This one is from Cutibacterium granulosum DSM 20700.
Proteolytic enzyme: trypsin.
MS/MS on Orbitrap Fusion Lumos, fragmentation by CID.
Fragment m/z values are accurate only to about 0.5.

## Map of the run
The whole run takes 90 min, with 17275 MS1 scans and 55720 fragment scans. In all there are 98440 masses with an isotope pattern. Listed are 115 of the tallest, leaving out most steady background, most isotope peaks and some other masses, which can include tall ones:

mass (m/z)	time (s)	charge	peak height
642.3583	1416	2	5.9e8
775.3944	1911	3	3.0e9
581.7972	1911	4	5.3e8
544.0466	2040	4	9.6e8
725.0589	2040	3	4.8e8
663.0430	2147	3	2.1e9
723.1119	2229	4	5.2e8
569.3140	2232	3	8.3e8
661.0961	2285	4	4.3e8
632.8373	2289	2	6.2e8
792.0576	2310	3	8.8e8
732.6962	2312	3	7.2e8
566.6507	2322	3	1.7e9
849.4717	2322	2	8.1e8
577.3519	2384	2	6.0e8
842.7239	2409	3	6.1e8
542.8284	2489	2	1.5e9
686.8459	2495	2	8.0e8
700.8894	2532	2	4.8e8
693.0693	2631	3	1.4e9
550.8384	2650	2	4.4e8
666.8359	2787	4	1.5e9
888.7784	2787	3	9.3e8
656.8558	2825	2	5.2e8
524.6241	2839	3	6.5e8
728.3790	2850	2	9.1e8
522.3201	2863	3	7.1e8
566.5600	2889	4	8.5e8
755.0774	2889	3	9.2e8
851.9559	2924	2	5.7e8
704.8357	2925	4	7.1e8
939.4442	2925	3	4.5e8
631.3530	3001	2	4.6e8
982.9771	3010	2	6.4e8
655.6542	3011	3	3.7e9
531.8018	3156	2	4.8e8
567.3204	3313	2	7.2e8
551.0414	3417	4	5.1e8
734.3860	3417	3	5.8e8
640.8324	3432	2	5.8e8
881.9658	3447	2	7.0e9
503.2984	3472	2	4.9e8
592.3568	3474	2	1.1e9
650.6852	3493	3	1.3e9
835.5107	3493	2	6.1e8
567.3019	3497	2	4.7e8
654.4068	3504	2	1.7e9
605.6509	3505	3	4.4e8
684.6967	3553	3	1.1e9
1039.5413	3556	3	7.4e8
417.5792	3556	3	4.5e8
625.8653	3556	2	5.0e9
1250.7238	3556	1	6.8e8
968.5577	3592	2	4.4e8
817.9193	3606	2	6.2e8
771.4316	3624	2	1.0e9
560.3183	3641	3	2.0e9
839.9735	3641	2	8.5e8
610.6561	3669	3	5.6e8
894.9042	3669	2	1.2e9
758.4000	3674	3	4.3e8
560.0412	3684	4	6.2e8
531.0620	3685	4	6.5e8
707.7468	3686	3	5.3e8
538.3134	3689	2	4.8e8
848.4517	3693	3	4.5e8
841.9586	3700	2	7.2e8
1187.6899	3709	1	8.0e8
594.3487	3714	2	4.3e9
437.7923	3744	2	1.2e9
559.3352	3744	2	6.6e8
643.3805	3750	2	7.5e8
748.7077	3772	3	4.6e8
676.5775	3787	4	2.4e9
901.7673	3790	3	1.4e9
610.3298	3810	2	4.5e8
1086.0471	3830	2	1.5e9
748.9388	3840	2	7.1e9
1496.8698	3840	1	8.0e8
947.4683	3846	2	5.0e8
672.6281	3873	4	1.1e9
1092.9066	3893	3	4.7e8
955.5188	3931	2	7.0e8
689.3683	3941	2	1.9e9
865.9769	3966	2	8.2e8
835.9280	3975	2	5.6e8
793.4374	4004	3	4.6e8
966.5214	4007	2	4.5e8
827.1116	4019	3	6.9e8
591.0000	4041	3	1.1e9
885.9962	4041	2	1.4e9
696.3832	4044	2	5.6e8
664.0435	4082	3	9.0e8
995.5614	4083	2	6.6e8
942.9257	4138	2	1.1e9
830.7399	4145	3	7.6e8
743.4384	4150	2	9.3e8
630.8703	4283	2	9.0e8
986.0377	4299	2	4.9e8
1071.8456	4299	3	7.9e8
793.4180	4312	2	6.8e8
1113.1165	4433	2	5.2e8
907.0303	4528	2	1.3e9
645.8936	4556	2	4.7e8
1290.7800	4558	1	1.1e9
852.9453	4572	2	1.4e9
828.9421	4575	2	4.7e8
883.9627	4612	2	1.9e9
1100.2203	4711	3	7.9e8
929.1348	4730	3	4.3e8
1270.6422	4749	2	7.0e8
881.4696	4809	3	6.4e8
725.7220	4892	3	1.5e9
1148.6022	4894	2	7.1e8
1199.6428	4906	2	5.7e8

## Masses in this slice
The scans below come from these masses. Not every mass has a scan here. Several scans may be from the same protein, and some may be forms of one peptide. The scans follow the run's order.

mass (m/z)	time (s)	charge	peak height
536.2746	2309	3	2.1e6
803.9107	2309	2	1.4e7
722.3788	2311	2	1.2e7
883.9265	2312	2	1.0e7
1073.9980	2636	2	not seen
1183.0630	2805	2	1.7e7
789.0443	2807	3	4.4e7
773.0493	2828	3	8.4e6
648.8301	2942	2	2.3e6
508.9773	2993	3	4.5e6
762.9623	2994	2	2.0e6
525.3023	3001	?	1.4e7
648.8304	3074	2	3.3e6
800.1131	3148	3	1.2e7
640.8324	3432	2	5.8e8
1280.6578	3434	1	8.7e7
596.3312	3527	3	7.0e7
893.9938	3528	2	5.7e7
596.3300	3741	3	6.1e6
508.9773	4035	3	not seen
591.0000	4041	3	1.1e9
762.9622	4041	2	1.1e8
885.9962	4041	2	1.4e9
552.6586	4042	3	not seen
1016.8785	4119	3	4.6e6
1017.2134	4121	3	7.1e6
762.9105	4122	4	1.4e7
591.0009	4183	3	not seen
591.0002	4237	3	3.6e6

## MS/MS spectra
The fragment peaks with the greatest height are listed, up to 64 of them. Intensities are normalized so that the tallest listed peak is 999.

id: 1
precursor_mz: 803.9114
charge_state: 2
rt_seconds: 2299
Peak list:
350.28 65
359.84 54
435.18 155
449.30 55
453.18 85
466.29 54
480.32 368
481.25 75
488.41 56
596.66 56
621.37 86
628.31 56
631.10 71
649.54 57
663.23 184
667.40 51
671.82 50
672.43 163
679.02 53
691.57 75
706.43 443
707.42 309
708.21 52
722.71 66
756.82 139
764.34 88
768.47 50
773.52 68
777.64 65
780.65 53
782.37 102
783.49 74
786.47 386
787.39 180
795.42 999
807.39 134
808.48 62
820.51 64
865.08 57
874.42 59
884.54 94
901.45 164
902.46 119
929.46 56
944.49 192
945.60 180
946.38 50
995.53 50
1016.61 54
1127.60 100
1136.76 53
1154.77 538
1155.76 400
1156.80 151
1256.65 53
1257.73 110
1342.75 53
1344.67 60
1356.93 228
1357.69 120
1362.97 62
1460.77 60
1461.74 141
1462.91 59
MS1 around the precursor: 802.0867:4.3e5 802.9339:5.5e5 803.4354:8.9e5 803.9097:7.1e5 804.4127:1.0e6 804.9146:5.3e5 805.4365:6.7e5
Interpreted peaks: y_4 480.32, y_6 +PE 706.43, y_7 +T 807.39, y_8 +H 944.49, y_10 +PI 1154.77, y_11^2 +S 621.37, y_12 +T 1342.75, b_4 453.18, b_6 +PI 663.23, b_8 +HT 901.45, b_10 +PE 1127.60, b_13 +SFV 1460.77, y_10-H2O 1136.76, b_4-H2O 435.18, b_7-H2O 782.37, b_12-NH3 1344.67, y_4+i 481.25, y_7+i 808.48, b_8+i 902.46, y_10+i 1155.76
Assignment: YTTSPIHTPESFVK (high, 99%)

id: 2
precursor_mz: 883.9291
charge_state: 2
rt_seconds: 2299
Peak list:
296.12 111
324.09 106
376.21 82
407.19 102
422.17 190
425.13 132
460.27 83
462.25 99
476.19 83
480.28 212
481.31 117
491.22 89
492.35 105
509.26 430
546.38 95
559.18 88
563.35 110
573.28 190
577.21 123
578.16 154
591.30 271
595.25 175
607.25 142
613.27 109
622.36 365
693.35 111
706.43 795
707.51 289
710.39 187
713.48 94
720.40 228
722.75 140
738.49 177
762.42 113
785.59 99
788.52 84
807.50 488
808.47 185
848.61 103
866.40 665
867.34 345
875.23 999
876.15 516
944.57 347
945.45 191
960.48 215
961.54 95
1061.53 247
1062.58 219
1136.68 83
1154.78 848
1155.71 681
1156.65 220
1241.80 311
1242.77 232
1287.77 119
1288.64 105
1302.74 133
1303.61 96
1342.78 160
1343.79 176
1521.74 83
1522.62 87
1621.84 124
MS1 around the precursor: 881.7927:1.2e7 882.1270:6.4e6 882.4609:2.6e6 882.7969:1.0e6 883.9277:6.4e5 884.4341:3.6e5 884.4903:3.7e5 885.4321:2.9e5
Compared with scan 1, this peptide measures about 160.04 Da heavier. Shared peaks include scan 1's y_4, y_6, y_7, y_8, y_10 and y_12. Shifted by that mass: scan 1's b_4 to 613.27 (b_5 here), b_8 to 1061.53 (b_9 here), b_10 to 1287.77 (b_11 here).
Interpreted peaks: y_4 480.28, y_6 +PE 706.43, y_7 +T 807.50, y_8 +H 944.57, y_10 +PI 1154.78, y_10^2 578.16, y_11 +S 1241.80, y_12 +T 1342.78, b_2 +C[Carbamidomethyl]Y 324.09, b_3 +T 425.13, b_5 +TS 613.27, b_6 +P 710.39, b_8 +IH 960.48, b_9 +T 1061.53, b_11 +PE 1287.77, b_13 +SF 1521.74, y_3-NH3 376.21, y_4-H2O 462.25, y_5-H2O 591.30, y_10-H2O 1136.68, b_3-H2O 407.19, b_5-H2O 595.25, a_2 296.12, precursor-H2O^2 875.23, y_6+i 707.51, y_7+i 808.47, y_8+i 945.45, b_8+i 961.54, y_10+i 1155.71, y_11+i 1242.77, b_11+i 1288.64, b_13+i 1522.62
Assignment: C[Carbamidomethyl]YTTSPIHTPESFVK (high, 99%)

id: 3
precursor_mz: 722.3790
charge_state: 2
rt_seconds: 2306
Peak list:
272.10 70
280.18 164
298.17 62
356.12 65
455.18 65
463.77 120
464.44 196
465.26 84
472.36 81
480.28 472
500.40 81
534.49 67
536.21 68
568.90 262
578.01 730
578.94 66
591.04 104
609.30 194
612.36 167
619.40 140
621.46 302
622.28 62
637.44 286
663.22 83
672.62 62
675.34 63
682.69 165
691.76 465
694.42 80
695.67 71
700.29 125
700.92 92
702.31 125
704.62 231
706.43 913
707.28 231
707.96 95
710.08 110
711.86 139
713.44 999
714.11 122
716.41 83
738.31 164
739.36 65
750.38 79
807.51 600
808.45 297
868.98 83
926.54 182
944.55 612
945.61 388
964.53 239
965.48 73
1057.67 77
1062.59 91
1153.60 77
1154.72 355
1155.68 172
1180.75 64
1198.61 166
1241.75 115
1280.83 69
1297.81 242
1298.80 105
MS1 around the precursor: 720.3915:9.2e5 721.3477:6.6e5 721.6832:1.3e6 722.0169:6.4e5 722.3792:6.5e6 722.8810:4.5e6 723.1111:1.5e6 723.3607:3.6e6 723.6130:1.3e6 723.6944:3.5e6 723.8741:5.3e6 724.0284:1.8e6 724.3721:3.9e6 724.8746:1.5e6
Against scan 1, this peptide measures about 163.06 Da lighter. The two peak together, so the shorter may have broken off the longer in the ion source. Shared peaks include that scan's y_4, y_6, y_7, y_8, y_10 and y_11^2. Moved by the same mass: scan 1's b_6 to 500.40 (b_5 here), b_8 to 738.31 (b_7 here), b_10 to 964.53 (b_9 here), b_13 to 1297.81 (b_12 here).
Interpreted peaks: y_4 480.28, y_5 +E 609.30, y_6 +P 706.43, y_7 +T 807.51, y_8 +H 944.55, y_9 +I 1057.67, y_10 +P 1154.72, y_10^2 578.01, y_11 +S 1241.75, y_11^2 621.46, b_5 500.40, b_6 +H 637.44, b_7 +T 738.31, b_9 +PE 964.53, b_11 +SF 1198.61, b_12 +V 1297.81, y_8-H2O 926.54, b_3-H2O 272.10, b_6-H2O 619.40, b_11-H2O 1180.75, a_5 472.36, precursor-H2O^2 713.44, y_6+i 707.28, b_7+i 739.36, y_7+i 808.45, y_8+i 945.61, b_9+i 965.48, y_10+i 1155.68, b_12+i 1298.80
Assignment: TTSPIHTPESFVK (high, 99%)

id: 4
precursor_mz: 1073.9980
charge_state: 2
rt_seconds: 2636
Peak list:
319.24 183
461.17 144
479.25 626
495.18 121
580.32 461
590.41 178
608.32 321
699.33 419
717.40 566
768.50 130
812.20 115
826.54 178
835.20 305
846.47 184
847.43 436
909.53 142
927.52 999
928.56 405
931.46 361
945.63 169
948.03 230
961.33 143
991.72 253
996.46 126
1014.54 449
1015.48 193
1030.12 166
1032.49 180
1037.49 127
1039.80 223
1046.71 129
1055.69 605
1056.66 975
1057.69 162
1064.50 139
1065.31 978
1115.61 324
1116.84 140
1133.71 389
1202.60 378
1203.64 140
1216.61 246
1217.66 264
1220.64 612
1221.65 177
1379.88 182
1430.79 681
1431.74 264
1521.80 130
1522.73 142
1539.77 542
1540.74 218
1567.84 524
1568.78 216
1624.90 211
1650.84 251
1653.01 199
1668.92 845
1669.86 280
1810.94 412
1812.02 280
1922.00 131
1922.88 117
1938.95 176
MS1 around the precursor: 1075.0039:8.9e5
Interpreted peaks: y_4 479.25, y_5 +T 580.32, y_6 +H 717.40, y_8 +PI 927.52, y_9 +S 1014.54, y_10 +T 1115.61, y_11 +T 1216.61, y_12 +Y 1379.88, y_13 +C[Carbamidomethyl] 1539.77, y_14 +I 1653.01, y_16 +GT 1810.94, y_17 +Q 1938.95, b_5 495.18, b_6 +I 608.32, b_7 +C[Carbamidomethyl] 768.50, b_8 +Y 931.46, b_9 +T 1032.49, b_10 +T 1133.71, b_11 +S 1220.64, b_13 +PI 1430.79, b_14 +H 1567.84, b_15 +T 1668.92, b_15^2 835.20, b_17^2 +PE 948.03, b_18^2 +S 991.72, y_8-H2O 909.53, y_13-H2O 1521.80, y_17-NH3 1922.00, b_3-H2O 319.24, b_6-H2O 590.41, b_11-H2O 1202.60, b_15-H2O 1650.84, y_9-H2O or y_18-H2O^2 996.46, precursor-H2O^2 1065.31, y_8+i 928.56, b_11-H2O+i 1203.64, b_11+i 1221.65, b_13+i 1431.74, y_13+i 1540.74, b_14+i 1568.78, b_15+i 1669.86, y_16+i 1812.02, y_17-NH3+i 1922.88
Assignment: HAQGTIC[Carbamidomethyl]YTTSPIHTPESF (high, 99%)

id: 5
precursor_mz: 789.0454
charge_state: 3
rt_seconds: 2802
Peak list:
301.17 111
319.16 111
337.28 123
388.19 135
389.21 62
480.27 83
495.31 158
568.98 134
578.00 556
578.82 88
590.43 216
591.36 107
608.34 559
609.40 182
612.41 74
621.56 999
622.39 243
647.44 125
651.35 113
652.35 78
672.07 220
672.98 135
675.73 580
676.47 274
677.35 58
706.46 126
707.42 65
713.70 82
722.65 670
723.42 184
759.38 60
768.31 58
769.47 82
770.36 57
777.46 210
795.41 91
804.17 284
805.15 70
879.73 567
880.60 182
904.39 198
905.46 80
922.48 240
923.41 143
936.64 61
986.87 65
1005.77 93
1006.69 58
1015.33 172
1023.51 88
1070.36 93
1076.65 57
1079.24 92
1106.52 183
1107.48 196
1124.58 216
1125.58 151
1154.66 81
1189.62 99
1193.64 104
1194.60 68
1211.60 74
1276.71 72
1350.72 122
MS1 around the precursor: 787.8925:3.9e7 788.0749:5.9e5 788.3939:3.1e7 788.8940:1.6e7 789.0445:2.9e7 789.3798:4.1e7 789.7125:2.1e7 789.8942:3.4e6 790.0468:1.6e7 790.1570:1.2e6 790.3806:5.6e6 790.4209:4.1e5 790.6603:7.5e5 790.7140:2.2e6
Compared with scan 2, the neutral mass is about 598.27 Da heavier. Recurring here: that scan's y_4, y_6, y_10 and y_10^2. Moved by the same mass: scan 2's b_2 to 922.48 (b_8 here), b_3 to 1023.51 (b_9 here), b_5 to 1211.60 (b_11 here).
Interpreted peaks: y_4 480.27, y_5 +E 609.40, y_6 +P 706.46, y_10 1154.66, y_10^2 578.00, y_11^2 +S 621.56, y_12^2 +T 672.07, y_13^2 +T 722.65, y_14^2 +Y 804.17, y_15^2 +C[Trioxidation] 879.73, y_18^2 +GTI 1015.33, y_19^2 +Q 1079.24, b_3 +HAQ 337.28, b_5 +GT 495.31, b_6 +I 608.34, b_7 +C[Trioxidation] 759.38, b_8 +Y 922.48, b_9 +T 1023.51, b_10 +T 1124.58, b_11 +S 1211.60, y_10-H2O^2 568.98, y_11-H2O^2 612.41, b_3-H2O 319.16, b_6-H2O 590.43, b_8-H2O 904.39, b_10-H2O 1106.52, b_10-NH3 1107.48, y_6+i 707.42, b_8+i 923.41, b_10+i 1125.58
Assignment: HAQGTIC[Trioxidation]YTTSPIHTPESFVK (fairly high, 90%)

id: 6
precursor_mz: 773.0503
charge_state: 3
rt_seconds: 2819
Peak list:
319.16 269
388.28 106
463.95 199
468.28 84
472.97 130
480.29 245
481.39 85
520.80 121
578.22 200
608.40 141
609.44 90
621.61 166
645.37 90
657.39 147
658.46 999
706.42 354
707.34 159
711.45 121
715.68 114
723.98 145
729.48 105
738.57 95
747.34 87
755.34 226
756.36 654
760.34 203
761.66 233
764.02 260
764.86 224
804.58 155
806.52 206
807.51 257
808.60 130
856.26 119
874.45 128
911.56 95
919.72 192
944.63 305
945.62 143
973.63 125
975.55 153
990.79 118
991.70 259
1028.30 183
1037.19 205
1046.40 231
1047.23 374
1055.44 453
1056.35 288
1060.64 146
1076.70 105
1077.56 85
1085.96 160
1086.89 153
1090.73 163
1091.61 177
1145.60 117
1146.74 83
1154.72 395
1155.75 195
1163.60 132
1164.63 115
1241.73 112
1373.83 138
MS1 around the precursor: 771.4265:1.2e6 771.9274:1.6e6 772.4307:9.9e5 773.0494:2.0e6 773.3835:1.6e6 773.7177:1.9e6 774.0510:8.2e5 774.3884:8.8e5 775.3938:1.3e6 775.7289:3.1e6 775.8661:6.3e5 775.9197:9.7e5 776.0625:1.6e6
Relative to scan 5, the neutral mass is about 47.99 Da lighter. Shared peaks include that scan's b_6, y_4, y_5, y_6, y_10, y_10^2 and y_11^2. Shifted by that mass: that scan's b_7 to 711.45, b_8 to 874.45, b_9 to 975.55, b_10 to 1076.70, b_11 to 1163.60.
Interpreted peaks: y_4 480.29, y_5 +E 609.44, y_6 +P 706.42, y_7 +T 807.51, y_8 +H 944.63, y_8^2 472.97, y_10 +PI 1154.72, y_10^2 578.22, y_11 +S 1241.73, y_11^2 621.61, y_19^2 1055.44, y_20^2 +A 1090.73, b_6 608.40, b_7 +C 711.45, b_8 +Y 874.45, b_9 +T 975.55, b_10 +T 1076.70, b_11 +S 1163.60, b_13 +PI 1373.83, b_14^2 +H 756.36, b_15^2 +T 806.52, b_17^2 +PE 919.72, b_11-H2O 1145.60, y_4+i 481.39, y_6+i 707.34, y_7+i 808.60, y_8+i 945.62, b_10+i 1077.56, b_11-H2O+i 1146.74, y_10+i 1155.75, b_11+i 1164.63
Assignment: HAQGTICYTTSPIHTPESFVK (high, 99%)

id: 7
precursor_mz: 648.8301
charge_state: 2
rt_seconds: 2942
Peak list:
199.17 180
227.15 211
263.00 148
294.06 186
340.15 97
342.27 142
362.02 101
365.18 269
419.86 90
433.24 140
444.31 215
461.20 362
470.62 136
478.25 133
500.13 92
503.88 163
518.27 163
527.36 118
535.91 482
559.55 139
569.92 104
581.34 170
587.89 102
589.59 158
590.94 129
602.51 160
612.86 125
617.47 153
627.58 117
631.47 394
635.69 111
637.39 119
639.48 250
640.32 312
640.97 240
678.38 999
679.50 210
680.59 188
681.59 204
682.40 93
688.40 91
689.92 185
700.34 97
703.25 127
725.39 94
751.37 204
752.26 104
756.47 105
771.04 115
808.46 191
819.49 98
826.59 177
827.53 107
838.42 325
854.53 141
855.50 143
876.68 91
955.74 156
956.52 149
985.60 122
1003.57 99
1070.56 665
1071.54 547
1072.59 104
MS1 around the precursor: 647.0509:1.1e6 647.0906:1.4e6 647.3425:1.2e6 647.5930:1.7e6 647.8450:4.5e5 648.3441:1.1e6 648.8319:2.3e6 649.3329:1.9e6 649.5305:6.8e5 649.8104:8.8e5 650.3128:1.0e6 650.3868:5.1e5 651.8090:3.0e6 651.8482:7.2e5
Interpreted peaks: y_2 +FK 294.06, y_3 +A 365.18, y_4 +I 478.25, y_7 +ADS 751.37, y_8 +G 808.46, y_10 +DM[Oxidation] 1070.56, y_10^2 535.91, b_2 +LI 227.15, b_3 +D 342.27, b_6 +M[Oxidation]GA 617.47, b_8 +DS 819.49, b_10 +IA 1003.57, a_2 199.17, a_5 518.27, a_4 or y_4-NH3 461.20, y_7+i 752.26, y_10+i 1071.54
Assignment: LIDM[Oxidation]GADSIAFK (high, 99%)

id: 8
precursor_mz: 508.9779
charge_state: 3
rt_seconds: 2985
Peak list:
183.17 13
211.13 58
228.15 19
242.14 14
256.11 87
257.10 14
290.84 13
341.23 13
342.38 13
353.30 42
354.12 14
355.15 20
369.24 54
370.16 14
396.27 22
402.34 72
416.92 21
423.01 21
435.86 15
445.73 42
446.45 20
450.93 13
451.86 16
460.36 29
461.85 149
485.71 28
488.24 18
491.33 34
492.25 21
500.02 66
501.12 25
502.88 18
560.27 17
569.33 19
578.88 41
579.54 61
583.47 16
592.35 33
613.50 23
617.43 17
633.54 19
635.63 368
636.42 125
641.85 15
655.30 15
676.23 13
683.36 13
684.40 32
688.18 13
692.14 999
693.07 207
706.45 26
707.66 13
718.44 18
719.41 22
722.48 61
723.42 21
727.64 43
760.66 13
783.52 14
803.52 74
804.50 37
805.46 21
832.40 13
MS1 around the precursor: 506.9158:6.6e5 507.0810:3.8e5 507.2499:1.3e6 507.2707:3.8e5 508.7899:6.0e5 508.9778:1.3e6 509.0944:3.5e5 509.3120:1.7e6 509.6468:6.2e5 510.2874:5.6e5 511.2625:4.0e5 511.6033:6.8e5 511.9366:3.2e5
Interpreted peaks: y_6 706.45, y_7 +P 803.52, y_7^2 402.34, y_10^2 +KPQ 578.88, y_11^2 +L 635.63, y_12^2 +L 692.14, y_12^3 461.85, y_13^2 +A 727.64, b_3 +AAL 256.11, b_4 +L 369.24, b_7 +KPQ 722.48, b_9^2 +PA 445.73, b_4+i 370.16, b_7+i 723.42, y_7+i 804.50
Assignment: AALLKPQPAFDIIK (high, 99%)

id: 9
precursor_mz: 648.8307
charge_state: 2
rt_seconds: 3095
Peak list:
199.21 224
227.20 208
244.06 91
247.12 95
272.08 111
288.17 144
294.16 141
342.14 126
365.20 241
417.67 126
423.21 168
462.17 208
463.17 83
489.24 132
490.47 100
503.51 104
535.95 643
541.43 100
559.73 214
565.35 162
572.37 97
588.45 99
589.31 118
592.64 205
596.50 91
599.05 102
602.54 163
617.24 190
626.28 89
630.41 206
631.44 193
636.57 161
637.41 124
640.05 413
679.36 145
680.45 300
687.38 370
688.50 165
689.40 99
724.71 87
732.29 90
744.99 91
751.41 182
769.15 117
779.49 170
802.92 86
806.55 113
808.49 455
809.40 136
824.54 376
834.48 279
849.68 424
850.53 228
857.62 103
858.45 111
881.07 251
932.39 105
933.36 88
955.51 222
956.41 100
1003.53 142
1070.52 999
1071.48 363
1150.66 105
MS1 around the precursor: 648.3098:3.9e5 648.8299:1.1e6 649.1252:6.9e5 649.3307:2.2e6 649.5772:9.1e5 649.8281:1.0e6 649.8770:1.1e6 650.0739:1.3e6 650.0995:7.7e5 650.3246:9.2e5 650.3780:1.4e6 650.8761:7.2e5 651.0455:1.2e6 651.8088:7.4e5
Same precursor as scan 7, but 3 min later. The peaks in common include scan 7's b_6, b_10, y_2, y_3, y_7, y_8, y_10 and y_10^2.
Interpreted peaks: y_2 +FK 294.16, y_3 +A 365.20, y_5 +SI 565.35, y_6 +D 680.45, y_7 +A 751.41, y_8 +G 808.49, y_9 +M[Oxidation] 955.51, y_10 +D 1070.52, y_10^2 535.95, b_2 +LI 227.20, b_3 +D 342.14, b_4 +M[Oxidation] 489.24, b_6 +GA 617.24, b_7 +D 732.29, b_9 +SI 932.39, b_10 +A 1003.53, b_11 +F 1150.66, a_2 199.21, a_6 589.31, precursor-H2O^2 640.05, y_8+i 809.40, y_9+i 956.41, y_10+i 1071.48
Assignment: LIDM[Oxidation]GADSIAFK (high, 99%)

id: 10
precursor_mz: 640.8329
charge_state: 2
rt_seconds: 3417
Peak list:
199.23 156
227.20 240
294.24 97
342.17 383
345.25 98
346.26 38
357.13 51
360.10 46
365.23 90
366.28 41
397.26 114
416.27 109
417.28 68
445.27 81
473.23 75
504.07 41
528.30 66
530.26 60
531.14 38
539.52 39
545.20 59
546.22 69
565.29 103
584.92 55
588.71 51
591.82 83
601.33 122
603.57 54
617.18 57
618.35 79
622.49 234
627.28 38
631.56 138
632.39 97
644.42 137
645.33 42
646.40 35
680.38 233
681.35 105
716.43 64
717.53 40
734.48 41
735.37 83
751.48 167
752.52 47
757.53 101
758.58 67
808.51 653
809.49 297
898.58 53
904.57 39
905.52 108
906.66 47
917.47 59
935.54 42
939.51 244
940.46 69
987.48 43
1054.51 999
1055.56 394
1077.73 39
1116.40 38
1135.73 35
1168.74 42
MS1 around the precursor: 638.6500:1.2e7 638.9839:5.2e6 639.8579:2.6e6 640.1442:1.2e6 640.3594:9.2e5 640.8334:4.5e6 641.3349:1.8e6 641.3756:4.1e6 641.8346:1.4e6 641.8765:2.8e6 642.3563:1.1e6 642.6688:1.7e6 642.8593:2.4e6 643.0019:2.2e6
Relative to scan 7, the neutral mass is about 15.99 Da lighter. The peaks in common include scan 7's b_2, b_3, y_2, y_3, y_7 and y_8. Moved by the same mass: that scan's b_6 to 601.33, b_10 to 987.48, y_10 to 1054.51.
Interpreted peaks: y_2 +FK 294.24, y_3 +A 365.23, y_5 +SI 565.29, y_6 +D 680.38, y_7 +A 751.48, y_8 +G 808.51, y_9 +M 939.51, y_10 +D 1054.51, b_2 +LI 227.20, b_3 +D 342.17, b_4 +M 473.23, b_5 +G 530.26, b_6 +A 601.33, b_7 +D 716.43, b_10 +SIA 987.48, y_7-NH3 734.48, b_9-H2O 898.58, a_2 199.23, a_4 445.27, y_6+i 681.35, y_7+i 752.52, y_8+i 809.49, y_9+i 940.46, y_10+i 1055.56
Assignment: LIDMGADSIAFK (high, 99%)

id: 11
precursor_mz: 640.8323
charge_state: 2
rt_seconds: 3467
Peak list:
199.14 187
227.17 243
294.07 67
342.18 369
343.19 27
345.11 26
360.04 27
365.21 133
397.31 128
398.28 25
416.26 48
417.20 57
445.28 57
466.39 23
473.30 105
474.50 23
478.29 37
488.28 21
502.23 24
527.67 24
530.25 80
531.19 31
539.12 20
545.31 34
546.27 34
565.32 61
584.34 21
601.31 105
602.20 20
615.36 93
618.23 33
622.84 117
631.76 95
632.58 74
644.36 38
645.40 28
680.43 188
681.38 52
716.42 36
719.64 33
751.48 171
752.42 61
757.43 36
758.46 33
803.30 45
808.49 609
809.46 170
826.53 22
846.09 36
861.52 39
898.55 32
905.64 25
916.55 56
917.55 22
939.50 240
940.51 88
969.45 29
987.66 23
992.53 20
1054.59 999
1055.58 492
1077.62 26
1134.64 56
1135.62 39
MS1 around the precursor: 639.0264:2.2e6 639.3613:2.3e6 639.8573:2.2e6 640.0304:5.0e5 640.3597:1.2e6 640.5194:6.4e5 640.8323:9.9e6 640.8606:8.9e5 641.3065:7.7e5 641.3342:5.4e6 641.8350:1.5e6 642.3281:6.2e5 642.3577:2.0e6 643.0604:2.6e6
Same precursor as scan 10. Shared peaks include that scan's y_2, y_3, y_5, y_6, y_7, y_8, y_9 and y_10.
Interpreted peaks: y_2 +FK 294.07, y_3 +A 365.21, y_4 +I 478.29, y_5 +S 565.32, y_6 +D 680.43, y_7 +A 751.48, y_8 +G 808.49, y_9 +M 939.50, y_10 +D 1054.59, b_2 +LI 227.17, b_3 +D 342.18, b_4 +M 473.30, b_5 +G 530.25, b_6 +A 601.31, b_7 +D 716.42, b_8 +S 803.30, b_9 +I 916.55, b_11 +AF 1134.64, b_10-H2O 969.45, a_2 199.14, a_4 445.28, a_5 502.23, precursor-H2O^2 631.76, b_5+i 531.19, b_6+i 602.20, y_6+i 681.38, y_7+i 752.42, y_8+i 809.46, b_9+i 917.55, y_9+i 940.51, y_10+i 1055.58, b_11+i 1135.62
Assignment: LIDMGADSIAFK (high, 99%)

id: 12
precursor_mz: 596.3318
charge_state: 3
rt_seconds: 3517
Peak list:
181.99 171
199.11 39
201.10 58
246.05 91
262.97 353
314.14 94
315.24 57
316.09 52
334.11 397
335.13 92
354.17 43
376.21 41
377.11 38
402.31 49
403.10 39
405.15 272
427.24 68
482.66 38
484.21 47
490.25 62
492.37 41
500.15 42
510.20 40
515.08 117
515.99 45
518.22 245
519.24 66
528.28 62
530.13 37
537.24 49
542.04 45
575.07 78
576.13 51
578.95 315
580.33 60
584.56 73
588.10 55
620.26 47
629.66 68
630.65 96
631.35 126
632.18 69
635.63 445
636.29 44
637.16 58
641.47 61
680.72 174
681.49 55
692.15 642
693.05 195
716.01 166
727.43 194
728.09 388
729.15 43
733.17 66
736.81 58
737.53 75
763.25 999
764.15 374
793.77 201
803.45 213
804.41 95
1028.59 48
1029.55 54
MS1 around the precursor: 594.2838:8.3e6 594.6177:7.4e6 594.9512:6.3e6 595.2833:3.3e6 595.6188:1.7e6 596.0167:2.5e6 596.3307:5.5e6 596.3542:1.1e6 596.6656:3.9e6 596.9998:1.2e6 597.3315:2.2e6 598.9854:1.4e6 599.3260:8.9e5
Against scan 8, this peptide measures about 262.06 Da heavier. Shared peaks include scan 8's y_7, y_7^2, y_10^2, y_11^2, y_12^2 and y_13^2. Moved by the same mass: that scan's b_3 to 518.22 (b_5 here), b_4 to 631.35 (b_6 here).
Interpreted peaks: y_7 803.45, y_7^2 402.31, y_9 +PQ 1028.59, y_9^2 515.08, y_10^2 +K 578.95, y_11^2 +L 635.63, y_12^2 +L 692.15, y_13^2 +A 727.43, y_14^2 +A 763.25, b_2 +DM[Oxidation] 262.97, b_3 +A 334.11, b_4 +A 405.15, b_5 +L 518.22, b_6 +L 631.35, b_2-NH3 246.05, a_5 490.25, b_5+i 519.24, b_6+i 632.18, y_7+i 804.41
Assignment: DM[Oxidation]AALLKPQPAFDIIK (high, 99%)

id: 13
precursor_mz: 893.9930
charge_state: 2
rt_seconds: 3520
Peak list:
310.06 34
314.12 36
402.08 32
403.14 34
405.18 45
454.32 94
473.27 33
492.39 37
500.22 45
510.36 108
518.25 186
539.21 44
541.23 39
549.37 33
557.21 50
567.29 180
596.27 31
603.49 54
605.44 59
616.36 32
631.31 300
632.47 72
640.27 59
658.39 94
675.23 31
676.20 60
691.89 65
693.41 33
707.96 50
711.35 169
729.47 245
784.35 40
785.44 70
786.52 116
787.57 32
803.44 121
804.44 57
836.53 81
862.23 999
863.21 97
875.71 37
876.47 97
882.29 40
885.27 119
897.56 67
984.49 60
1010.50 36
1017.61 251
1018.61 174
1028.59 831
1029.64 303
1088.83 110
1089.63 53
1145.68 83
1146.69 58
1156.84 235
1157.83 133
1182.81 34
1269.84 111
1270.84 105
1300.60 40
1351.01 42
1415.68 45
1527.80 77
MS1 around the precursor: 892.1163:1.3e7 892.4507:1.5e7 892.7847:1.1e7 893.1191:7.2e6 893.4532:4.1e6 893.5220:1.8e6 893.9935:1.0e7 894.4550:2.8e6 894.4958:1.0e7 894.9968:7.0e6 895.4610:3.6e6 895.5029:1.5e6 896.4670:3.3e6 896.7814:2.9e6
Same neutral mass as scan 12, at another charge and at about the same time. Recurring here: that scan's b_4, b_5, b_6, y_7, y_9 and y_12^2.
Interpreted peaks: y_7 803.44, y_9 +PQ 1028.59, y_10 +K 1156.84, y_11 +L 1269.84, y_12^2 +L 691.89, y_15^2 +M[Oxidation]AA 836.53, b_4 405.18, b_5 +L 518.25, b_6 +L 631.31, b_9 +KPQ 984.49, b_14 1527.80, y_7-H2O 785.44, y_7-NH3 786.52, y_9-H2O 1010.50, b_5-H2O 500.22, precursor-H2O^2 885.27, b_6+i 632.47, y_7-NH3+i 787.57, y_7+i 804.44, y_9+i 1029.64, y_10+i 1157.83, y_11+i 1270.84
Assignment: DM[Oxidation]AALLKPQPAFDIIK (high, 99%)

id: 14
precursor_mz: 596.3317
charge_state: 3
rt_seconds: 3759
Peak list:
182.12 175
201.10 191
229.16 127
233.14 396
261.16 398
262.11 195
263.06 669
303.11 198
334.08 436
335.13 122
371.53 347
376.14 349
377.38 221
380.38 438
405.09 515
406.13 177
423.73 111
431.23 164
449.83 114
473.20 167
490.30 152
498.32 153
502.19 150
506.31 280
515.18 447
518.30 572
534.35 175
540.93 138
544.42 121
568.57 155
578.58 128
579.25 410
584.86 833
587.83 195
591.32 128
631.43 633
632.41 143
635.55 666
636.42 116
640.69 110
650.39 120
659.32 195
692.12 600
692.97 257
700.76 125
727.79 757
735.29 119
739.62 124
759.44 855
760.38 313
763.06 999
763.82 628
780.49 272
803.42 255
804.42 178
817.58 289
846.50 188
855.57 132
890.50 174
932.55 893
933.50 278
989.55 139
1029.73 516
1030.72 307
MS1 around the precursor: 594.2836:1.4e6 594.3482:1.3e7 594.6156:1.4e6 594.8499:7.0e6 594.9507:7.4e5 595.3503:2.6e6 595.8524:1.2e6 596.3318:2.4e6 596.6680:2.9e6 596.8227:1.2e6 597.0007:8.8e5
Same precursor as scan 12, but 4 min later. The peaks in common include that scan's b_5, b_6, y_7, y_9^2, y_10^2, y_12^2, y_13^2 and y_14^2.
Interpreted peaks: y_7 803.42, y_9^2 +PQ 515.18, y_10^2 +K 579.25, y_12^2 +LL 692.12, y_13^2 +A 727.79, y_14^2 +A 763.06, b_2 +DM[Oxidation] 263.06, b_3 +A 334.08, b_4 +A 405.09, b_5 +L 518.30, b_6 +L 631.43, b_7 +K 759.44, b_7^2 380.38, b_12^2 650.39, a_5 490.30, y_5 or y_11^2 635.55, b_4+i 406.13, b_6+i 632.41, b_7+i 760.38
Assignment: DM[Oxidation]AALLKPQPAFDIIK (high, 99%)

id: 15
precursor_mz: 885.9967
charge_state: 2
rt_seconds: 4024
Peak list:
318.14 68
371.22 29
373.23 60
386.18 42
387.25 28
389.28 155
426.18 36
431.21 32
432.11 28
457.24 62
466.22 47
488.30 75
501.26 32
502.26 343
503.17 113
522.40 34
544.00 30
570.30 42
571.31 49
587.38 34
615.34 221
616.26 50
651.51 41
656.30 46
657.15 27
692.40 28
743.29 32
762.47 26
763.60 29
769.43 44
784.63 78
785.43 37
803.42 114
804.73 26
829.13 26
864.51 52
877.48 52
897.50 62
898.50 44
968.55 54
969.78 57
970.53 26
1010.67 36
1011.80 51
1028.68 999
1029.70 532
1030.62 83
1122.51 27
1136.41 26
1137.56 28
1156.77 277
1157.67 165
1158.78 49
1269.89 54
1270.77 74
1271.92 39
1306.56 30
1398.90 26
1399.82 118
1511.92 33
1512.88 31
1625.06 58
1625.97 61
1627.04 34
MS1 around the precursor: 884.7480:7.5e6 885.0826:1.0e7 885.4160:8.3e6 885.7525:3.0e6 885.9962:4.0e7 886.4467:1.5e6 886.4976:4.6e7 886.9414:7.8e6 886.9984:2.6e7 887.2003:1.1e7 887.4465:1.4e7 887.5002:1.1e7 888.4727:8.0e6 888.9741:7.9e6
Relative to scan 13, the neutral mass is about 15.99 Da lighter. The peaks in common include that scan's y_7, y_9, y_10 and y_11. Shifted by that mass: scan 13's b_4 to 389.28, b_5 to 502.26, b_6 to 615.34, b_9 to 968.55, b_14 to 1511.92.
Interpreted peaks: y_3 +IIK 373.23, y_4 +D 488.30, y_7 +PAF 803.42, y_9 +PQ 1028.68, y_10 +K 1156.77, y_11 +L 1269.89, b_3 +DMA 318.14, b_4 +A 389.28, b_5 +L 502.26, b_6 +L 615.34, b_7 +K 743.29, b_9 +PQ 968.55, b_13 1398.90, b_14 +I 1511.92, b_15 +I 1625.06, y_9-H2O 1010.67, b_4-H2O 371.22, a_6 587.38, b_5+i 503.17, b_6+i 616.26, y_9+i 1029.70, y_10+i 1157.67, b_14+i 1512.88, b_15+i 1625.97
Assignment: DMAALLKPQPAFDIIK (high, 99%)

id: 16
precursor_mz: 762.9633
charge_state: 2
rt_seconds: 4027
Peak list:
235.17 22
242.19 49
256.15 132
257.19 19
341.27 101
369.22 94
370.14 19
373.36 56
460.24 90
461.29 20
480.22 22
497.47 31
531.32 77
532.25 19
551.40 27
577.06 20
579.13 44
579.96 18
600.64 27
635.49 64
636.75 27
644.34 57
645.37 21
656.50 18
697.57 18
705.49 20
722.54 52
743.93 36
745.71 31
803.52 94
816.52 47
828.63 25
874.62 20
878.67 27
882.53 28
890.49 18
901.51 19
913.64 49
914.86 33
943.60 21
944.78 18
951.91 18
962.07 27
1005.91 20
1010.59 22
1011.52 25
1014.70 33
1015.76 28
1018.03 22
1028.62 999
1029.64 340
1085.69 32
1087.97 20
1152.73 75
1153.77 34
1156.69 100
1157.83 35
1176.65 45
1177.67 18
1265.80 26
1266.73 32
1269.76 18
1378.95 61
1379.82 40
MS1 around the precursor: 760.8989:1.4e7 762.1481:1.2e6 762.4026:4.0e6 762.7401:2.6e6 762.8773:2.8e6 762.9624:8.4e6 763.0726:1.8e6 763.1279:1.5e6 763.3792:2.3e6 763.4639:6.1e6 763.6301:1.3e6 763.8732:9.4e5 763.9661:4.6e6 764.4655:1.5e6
The same neutral mass as scan 8, in a different charge state, but 17 min later. Shared peaks include that scan's b_3, b_4, b_7, y_7 and y_10^2.
Interpreted peaks: y_3 +IIK 373.36, y_7 803.52, y_9 +PQ 1028.62, y_10 +K 1156.69, y_10^2 579.13, b_3 +AAL 256.15, b_4 +L 369.22, b_5 +K 497.47, b_7 +PQ 722.54, b_11 1152.73, b_12 +I 1265.80, b_13 +I 1378.95, y_2-H2O 242.19, y_8-H2O 913.64, y_9-H2O 1010.59, y_9-NH3 1011.52, b_7-NH3 705.49, a_4 341.27, b_4+i 370.14, y_9+i 1029.64, b_11+i 1153.77, y_10+i 1157.83, b_13+i 1379.82
Assignment: AALLKPQPAFDIIK (high, 99%)

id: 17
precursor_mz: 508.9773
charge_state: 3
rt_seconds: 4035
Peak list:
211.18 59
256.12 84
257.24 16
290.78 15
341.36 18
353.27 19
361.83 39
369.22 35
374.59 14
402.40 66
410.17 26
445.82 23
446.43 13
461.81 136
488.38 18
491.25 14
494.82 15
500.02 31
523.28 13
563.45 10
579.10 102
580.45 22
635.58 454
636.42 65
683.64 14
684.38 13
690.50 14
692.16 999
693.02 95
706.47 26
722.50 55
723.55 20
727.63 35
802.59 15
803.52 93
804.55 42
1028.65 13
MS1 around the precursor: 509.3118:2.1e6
The same precursor as scan 8, but 18 min later. Shared peaks include scan 8's y_6, y_7, y_7^2, y_10^2, y_11^2, y_12^2, y_12^3 and y_13^2.
Interpreted peaks: y_6 706.47, y_7 +P 803.52, y_7^2 402.40, y_9 +PQ 1028.65, y_10^2 +K 579.10, y_11^2 +L 635.58, y_12^2 +L 692.16, y_12^3 461.81, y_13^2 +A 727.63, b_3 +AAL 256.12, b_4 +L 369.22, b_7 +KPQ 722.50, b_7^2 361.83, b_8^2 +P 410.17, b_9^2 +A 445.82, b_7+i 723.55, y_7+i 804.55
Assignment: AALLKPQPAFDIIK (high, 99%)

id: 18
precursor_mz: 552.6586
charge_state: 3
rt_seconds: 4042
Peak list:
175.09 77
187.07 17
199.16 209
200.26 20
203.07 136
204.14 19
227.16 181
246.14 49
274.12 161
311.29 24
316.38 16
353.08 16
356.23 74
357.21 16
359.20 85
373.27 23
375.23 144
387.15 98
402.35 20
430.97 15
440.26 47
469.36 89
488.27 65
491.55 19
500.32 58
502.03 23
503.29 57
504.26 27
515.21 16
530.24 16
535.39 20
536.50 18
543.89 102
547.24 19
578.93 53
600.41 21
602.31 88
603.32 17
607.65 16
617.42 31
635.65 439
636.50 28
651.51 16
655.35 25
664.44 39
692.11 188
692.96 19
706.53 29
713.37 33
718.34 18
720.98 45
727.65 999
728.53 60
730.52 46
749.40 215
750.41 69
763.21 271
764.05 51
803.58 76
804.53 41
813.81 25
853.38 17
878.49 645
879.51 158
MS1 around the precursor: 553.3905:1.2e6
Compared with scan 15, this peptide measures about 115.02 Da lighter. Shared peaks include scan 15's y_3, y_4 and y_7. Shifted by that mass: scan 15's b_3 to 203.07 (b_2 here), b_4 to 274.12 (b_3 here), b_5 to 387.15 (b_4 here), b_6 to 500.32 (b_5 here).
Interpreted peaks: y_3 +IIK 373.27, y_4 +D 488.27, y_6 +AF 706.53, y_7 +P 803.58, y_7^2 402.35, y_10^2 +KPQ 578.93, y_11^2 +L 635.65, y_12^2 +L 692.11, y_13^2 +A 727.65, y_14^2 +A 763.21, b_2 +MA 203.07, b_3 +A 274.12, b_4 +L 387.15, b_5 +L 500.32, y_3-NH3 356.23, y_5-H2O 617.42, a_2 175.09, a_3 246.14, a_4 359.20, a_6 600.41, y_3-NH3+i 357.21, y_7+i 804.53
Assignment: MAALLKPQPAFDIIK (high, 99%)

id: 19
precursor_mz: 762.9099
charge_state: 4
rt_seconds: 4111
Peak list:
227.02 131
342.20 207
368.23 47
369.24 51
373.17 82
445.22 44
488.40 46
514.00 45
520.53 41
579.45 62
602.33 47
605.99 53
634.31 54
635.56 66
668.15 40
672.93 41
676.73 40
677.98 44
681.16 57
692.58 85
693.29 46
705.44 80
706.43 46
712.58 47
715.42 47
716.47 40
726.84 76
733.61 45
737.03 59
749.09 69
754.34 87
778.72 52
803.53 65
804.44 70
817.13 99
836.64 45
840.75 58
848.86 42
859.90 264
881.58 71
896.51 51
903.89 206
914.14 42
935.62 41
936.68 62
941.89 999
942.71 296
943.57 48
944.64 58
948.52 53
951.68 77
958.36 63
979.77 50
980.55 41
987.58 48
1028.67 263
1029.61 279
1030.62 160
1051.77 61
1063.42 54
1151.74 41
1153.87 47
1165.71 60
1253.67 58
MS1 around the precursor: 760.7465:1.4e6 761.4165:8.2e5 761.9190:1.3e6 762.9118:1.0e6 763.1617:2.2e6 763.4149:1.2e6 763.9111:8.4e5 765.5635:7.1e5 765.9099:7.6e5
Against scan 15, this peptide measures about 1277.63 Da heavier. Recurring here: that scan's y_3, y_4 and y_9.
Interpreted peaks: y_3 +IIK 373.17, y_4 +D 488.40, y_9 1028.67, y_15^2 836.64, y_22^3 817.13, y_24^3 +GA 859.90, y_26^3 +DM 941.89, b_2 +LI 227.02, b_3 +D 342.20, b_10 987.58
Assignment: LIDMGADSIAFKDM[Oxidation]AALLKPQPAFDIIK (high, 98%)

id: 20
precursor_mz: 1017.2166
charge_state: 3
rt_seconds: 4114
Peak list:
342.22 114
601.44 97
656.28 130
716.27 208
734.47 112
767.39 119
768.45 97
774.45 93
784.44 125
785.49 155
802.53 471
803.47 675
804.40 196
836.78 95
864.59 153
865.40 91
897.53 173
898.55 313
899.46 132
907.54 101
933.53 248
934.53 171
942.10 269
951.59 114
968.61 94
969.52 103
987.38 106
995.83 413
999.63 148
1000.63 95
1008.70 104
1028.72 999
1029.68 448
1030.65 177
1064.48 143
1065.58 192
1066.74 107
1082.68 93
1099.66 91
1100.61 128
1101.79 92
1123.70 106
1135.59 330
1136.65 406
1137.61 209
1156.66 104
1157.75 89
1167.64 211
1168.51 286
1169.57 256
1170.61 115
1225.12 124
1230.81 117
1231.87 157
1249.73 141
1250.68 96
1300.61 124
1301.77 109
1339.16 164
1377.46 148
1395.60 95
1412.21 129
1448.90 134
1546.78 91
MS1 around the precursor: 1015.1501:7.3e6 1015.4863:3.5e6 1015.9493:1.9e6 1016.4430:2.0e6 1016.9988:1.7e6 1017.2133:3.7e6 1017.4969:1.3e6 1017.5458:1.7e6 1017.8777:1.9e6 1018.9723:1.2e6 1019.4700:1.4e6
Interpreted peaks: y_7 803.47, y_9 +PQ 1028.72, y_10 +K 1156.66, y_15^2 836.78, y_21^2 1167.64, y_22^2 +D 1225.12, y_26^2 1412.21, b_3 +LID 342.22, b_6 +MGA 601.44, b_7 +D 716.27, b_10 +SIA 987.38, b_25^2 1339.16, b_26^2 +I 1395.60, b_9-H2O 898.55, b_10-H2O 969.52, y_7-H2O or b_8-H2O 785.49, b_21^2 or y_20^2 1123.70, y_7+i 804.40, b_9-H2O+i 899.46, y_9+i 1029.68, y_10+i 1157.75
Assignment: LIDMGADSIAFKDM[Oxidation]AALLKPQPAFDIIK as its M+1 isotope (medium, 70%); or LIDMGADSIAFKDM[Oxidation]AALLKPQ[Deamidated]PAFDIIK (very low, 20%)
The 1 Da shift has two readings: isotope or deamidation.

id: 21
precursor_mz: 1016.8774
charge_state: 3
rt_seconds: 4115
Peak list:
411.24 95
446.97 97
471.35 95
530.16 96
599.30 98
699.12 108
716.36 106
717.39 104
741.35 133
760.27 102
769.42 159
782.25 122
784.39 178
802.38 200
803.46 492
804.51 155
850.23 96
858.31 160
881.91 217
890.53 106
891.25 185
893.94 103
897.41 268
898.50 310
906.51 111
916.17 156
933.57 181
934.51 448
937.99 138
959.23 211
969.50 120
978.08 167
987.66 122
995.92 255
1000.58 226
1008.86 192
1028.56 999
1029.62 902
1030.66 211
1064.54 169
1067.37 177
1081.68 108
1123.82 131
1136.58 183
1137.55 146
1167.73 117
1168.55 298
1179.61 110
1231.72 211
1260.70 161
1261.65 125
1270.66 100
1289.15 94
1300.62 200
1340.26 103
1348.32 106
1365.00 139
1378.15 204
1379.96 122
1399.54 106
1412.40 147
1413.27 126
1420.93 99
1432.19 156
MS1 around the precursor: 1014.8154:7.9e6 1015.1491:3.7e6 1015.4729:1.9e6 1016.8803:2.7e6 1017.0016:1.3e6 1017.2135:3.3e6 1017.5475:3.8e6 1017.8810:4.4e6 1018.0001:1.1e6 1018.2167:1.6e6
Compared with scan 10, the neutral mass is about 1767.96 Da heavier. Shared peaks include that scan's b_5, b_7 and b_10.
Interpreted peaks: y_9 1028.56, y_16^2 893.94, y_19^2 +AFK 1067.37, y_24^2 1289.15, b_5 530.16, b_7 +AD 716.36, b_10 +SIA 987.66, b_17^2 890.53, y_4-NH3 471.35, b_9-H2O 898.50, b_10-H2O 969.50, y_7 or b_8 803.46, y_20^2 or b_21^2 1123.82
Assignment: LIDMGADSIAFKDM[Oxidation]AALLKPQPAFDIIK (fairly high, 90%)

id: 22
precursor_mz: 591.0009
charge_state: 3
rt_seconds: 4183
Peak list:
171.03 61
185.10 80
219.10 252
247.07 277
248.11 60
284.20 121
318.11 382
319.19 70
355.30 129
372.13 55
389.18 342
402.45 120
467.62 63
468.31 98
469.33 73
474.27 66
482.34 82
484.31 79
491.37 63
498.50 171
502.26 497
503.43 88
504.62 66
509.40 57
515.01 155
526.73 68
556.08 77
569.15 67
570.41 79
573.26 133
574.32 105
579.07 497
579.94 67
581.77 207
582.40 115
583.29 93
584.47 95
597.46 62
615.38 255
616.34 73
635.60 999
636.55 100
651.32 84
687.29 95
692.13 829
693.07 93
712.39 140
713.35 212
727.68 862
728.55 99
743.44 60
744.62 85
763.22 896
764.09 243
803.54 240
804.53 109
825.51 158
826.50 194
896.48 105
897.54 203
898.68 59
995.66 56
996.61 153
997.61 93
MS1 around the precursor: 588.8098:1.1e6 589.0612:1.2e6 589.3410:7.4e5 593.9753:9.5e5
The same neutral mass as scan 15, in a different charge state, but 3 min later. The peaks in common include that scan's b_3, b_4, b_5, b_6, b_7 and y_7.
Interpreted peaks: y_7 803.54, y_7^2 402.45, y_9^2 +PQ 515.01, y_10^2 +K 579.07, y_11^2 +L 635.60, y_12^2 +L 692.13, y_13^2 +A 727.68, y_14^2 +A 763.22, b_2 +DM 247.07, b_3 +A 318.11, b_4 +A 389.18, b_5 +L 502.26, b_6 +L 615.38, b_7 +K 743.44, y_3-H2O 355.30, b_5-H2O 484.31, a_2 219.10, a_5 474.27, b_5+i 503.43, b_6+i 616.34, y_7+i 804.53
Assignment: DMAALLKPQPAFDIIK (high, 99%)

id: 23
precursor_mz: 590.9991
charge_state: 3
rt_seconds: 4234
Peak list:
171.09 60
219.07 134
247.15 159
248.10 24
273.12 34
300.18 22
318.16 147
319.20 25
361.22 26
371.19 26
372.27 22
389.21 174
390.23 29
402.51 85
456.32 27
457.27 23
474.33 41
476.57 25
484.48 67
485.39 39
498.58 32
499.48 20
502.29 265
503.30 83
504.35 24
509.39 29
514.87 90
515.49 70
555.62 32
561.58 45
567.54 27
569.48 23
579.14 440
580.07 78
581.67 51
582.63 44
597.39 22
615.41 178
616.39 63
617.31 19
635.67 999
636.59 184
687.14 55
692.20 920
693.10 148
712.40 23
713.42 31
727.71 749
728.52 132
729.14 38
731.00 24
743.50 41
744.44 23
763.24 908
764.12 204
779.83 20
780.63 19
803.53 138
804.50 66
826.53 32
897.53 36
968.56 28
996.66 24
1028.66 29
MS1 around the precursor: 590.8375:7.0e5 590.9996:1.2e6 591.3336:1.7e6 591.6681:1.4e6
The same neutral mass as scan 15, in a different charge state, but 3 min later. Shared peaks include that scan's b_3, b_4, b_5, b_6, b_7, b_9, y_7 and y_9.
Interpreted peaks: y_7 803.53, y_7^2 402.51, y_9 +PQ 1028.66, y_9^2 514.87, y_10^2 +K 579.14, y_11^2 +L 635.67, y_12^2 +L 692.20, y_13^2 +A 727.71, y_14^2 +A 763.24, b_2 +DM 247.15, b_3 +A 318.16, b_4 +A 389.21, b_5 +L 502.29, b_6 +L 615.41, b_7 +K 743.50, b_9 +PQ 968.56, b_3-H2O 300.18, b_4-H2O 371.19, b_6-H2O 597.39, a_2 219.07, a_4 361.22, a_5 474.33, b_4+i 390.23, b_5+i 503.30, b_6+i 616.39, b_7+i 744.44, y_7+i 804.50
Assignment: DMAALLKPQPAFDIIK (high, 99%)

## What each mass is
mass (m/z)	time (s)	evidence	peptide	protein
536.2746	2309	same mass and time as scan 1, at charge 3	YTTSPIHTPESFVK	Oxaloacetate decarboxylase (U1FCV3)
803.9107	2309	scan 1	YTTSPIHTPESFVK	Oxaloacetate decarboxylase (U1FCV3)
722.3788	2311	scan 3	TTSPIHTPESFVK	Oxaloacetate decarboxylase (U1FCV3)
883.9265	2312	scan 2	C[Carbamidomethyl]YTTSPIHTPESFVK	Oxaloacetate decarboxylase (U1FCV3)
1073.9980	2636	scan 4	HAQGTIC[Carbamidomethyl]YTTSPIHTPESF	Oxaloacetate decarboxylase (U1FCV3)
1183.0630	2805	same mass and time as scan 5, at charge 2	HAQGTIC[Trioxidation]YTTSPIHTPESFVK	Oxaloacetate decarboxylase (U1FCV3)
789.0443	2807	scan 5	HAQGTIC[Trioxidation]YTTSPIHTPESFVK	Oxaloacetate decarboxylase (U1FCV3)
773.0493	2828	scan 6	HAQGTICYTTSPIHTPESFVK	Oxaloacetate decarboxylase (U1FCV3)
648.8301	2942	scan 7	LIDM[Oxidation]GADSIAFK	Oxaloacetate decarboxylase (U1FCV3)
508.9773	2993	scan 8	AALLKPQPAFDIIK	Oxaloacetate decarboxylase (U1FCV3)
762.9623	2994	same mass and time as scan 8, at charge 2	AALLKPQPAFDIIK	Oxaloacetate decarboxylase (U1FCV3)
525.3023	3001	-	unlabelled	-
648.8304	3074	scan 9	LIDM[Oxidation]GADSIAFK	Oxaloacetate decarboxylase (U1FCV3)
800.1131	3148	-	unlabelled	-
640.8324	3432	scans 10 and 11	LIDMGADSIAFK	Oxaloacetate decarboxylase (U1FCV3)
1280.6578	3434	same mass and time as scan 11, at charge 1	LIDMGADSIAFK	Oxaloacetate decarboxylase (U1FCV3)
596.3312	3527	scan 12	DM[Oxidation]AALLKPQPAFDIIK	Oxaloacetate decarboxylase (U1FCV3)
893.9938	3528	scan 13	DM[Oxidation]AALLKPQPAFDIIK	Oxaloacetate decarboxylase (U1FCV3)
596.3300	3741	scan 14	DM[Oxidation]AALLKPQPAFDIIK	Oxaloacetate decarboxylase (U1FCV3)
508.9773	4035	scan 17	AALLKPQPAFDIIK	Oxaloacetate decarboxylase (U1FCV3)
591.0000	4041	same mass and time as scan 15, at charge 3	DMAALLKPQPAFDIIK	Oxaloacetate decarboxylase (U1FCV3)
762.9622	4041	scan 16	AALLKPQPAFDIIK	Oxaloacetate decarboxylase (U1FCV3)
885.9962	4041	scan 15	DMAALLKPQPAFDIIK	Oxaloacetate decarboxylase (U1FCV3)
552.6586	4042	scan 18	MAALLKPQPAFDIIK	Oxaloacetate decarboxylase (U1FCV3)
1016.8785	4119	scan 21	LIDMGADSIAFKDM[Oxidation]AALLKPQPAFDIIK	Oxaloacetate decarboxylase (U1FCV3)
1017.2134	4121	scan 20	LIDMGADSIAFKDM[Oxidation]AALLKPQPAFDIIK as its M+1 isotope (uncertain)	Oxaloacetate decarboxylase (U1FCV3)
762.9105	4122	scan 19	LIDMGADSIAFKDM[Oxidation]AALLKPQPAFDIIK	Oxaloacetate decarboxylase (U1FCV3)
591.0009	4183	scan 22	DMAALLKPQPAFDIIK	Oxaloacetate decarboxylase (U1FCV3)
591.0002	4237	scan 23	DMAALLKPQPAFDIIK	Oxaloacetate decarboxylase (U1FCV3)

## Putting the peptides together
- Scans 1, 2, 3, 4, 5, 6, 7, 8, 9, 10, 11, 12, 13, 14, 15, 16, 17, 18, 19, 20, 21, 22 and 23: 10 peptides of Oxaloacetate decarboxylase (H641_04583, U1FCV3). These scans cover residues 140-160 and 165-192 of its 497 residues.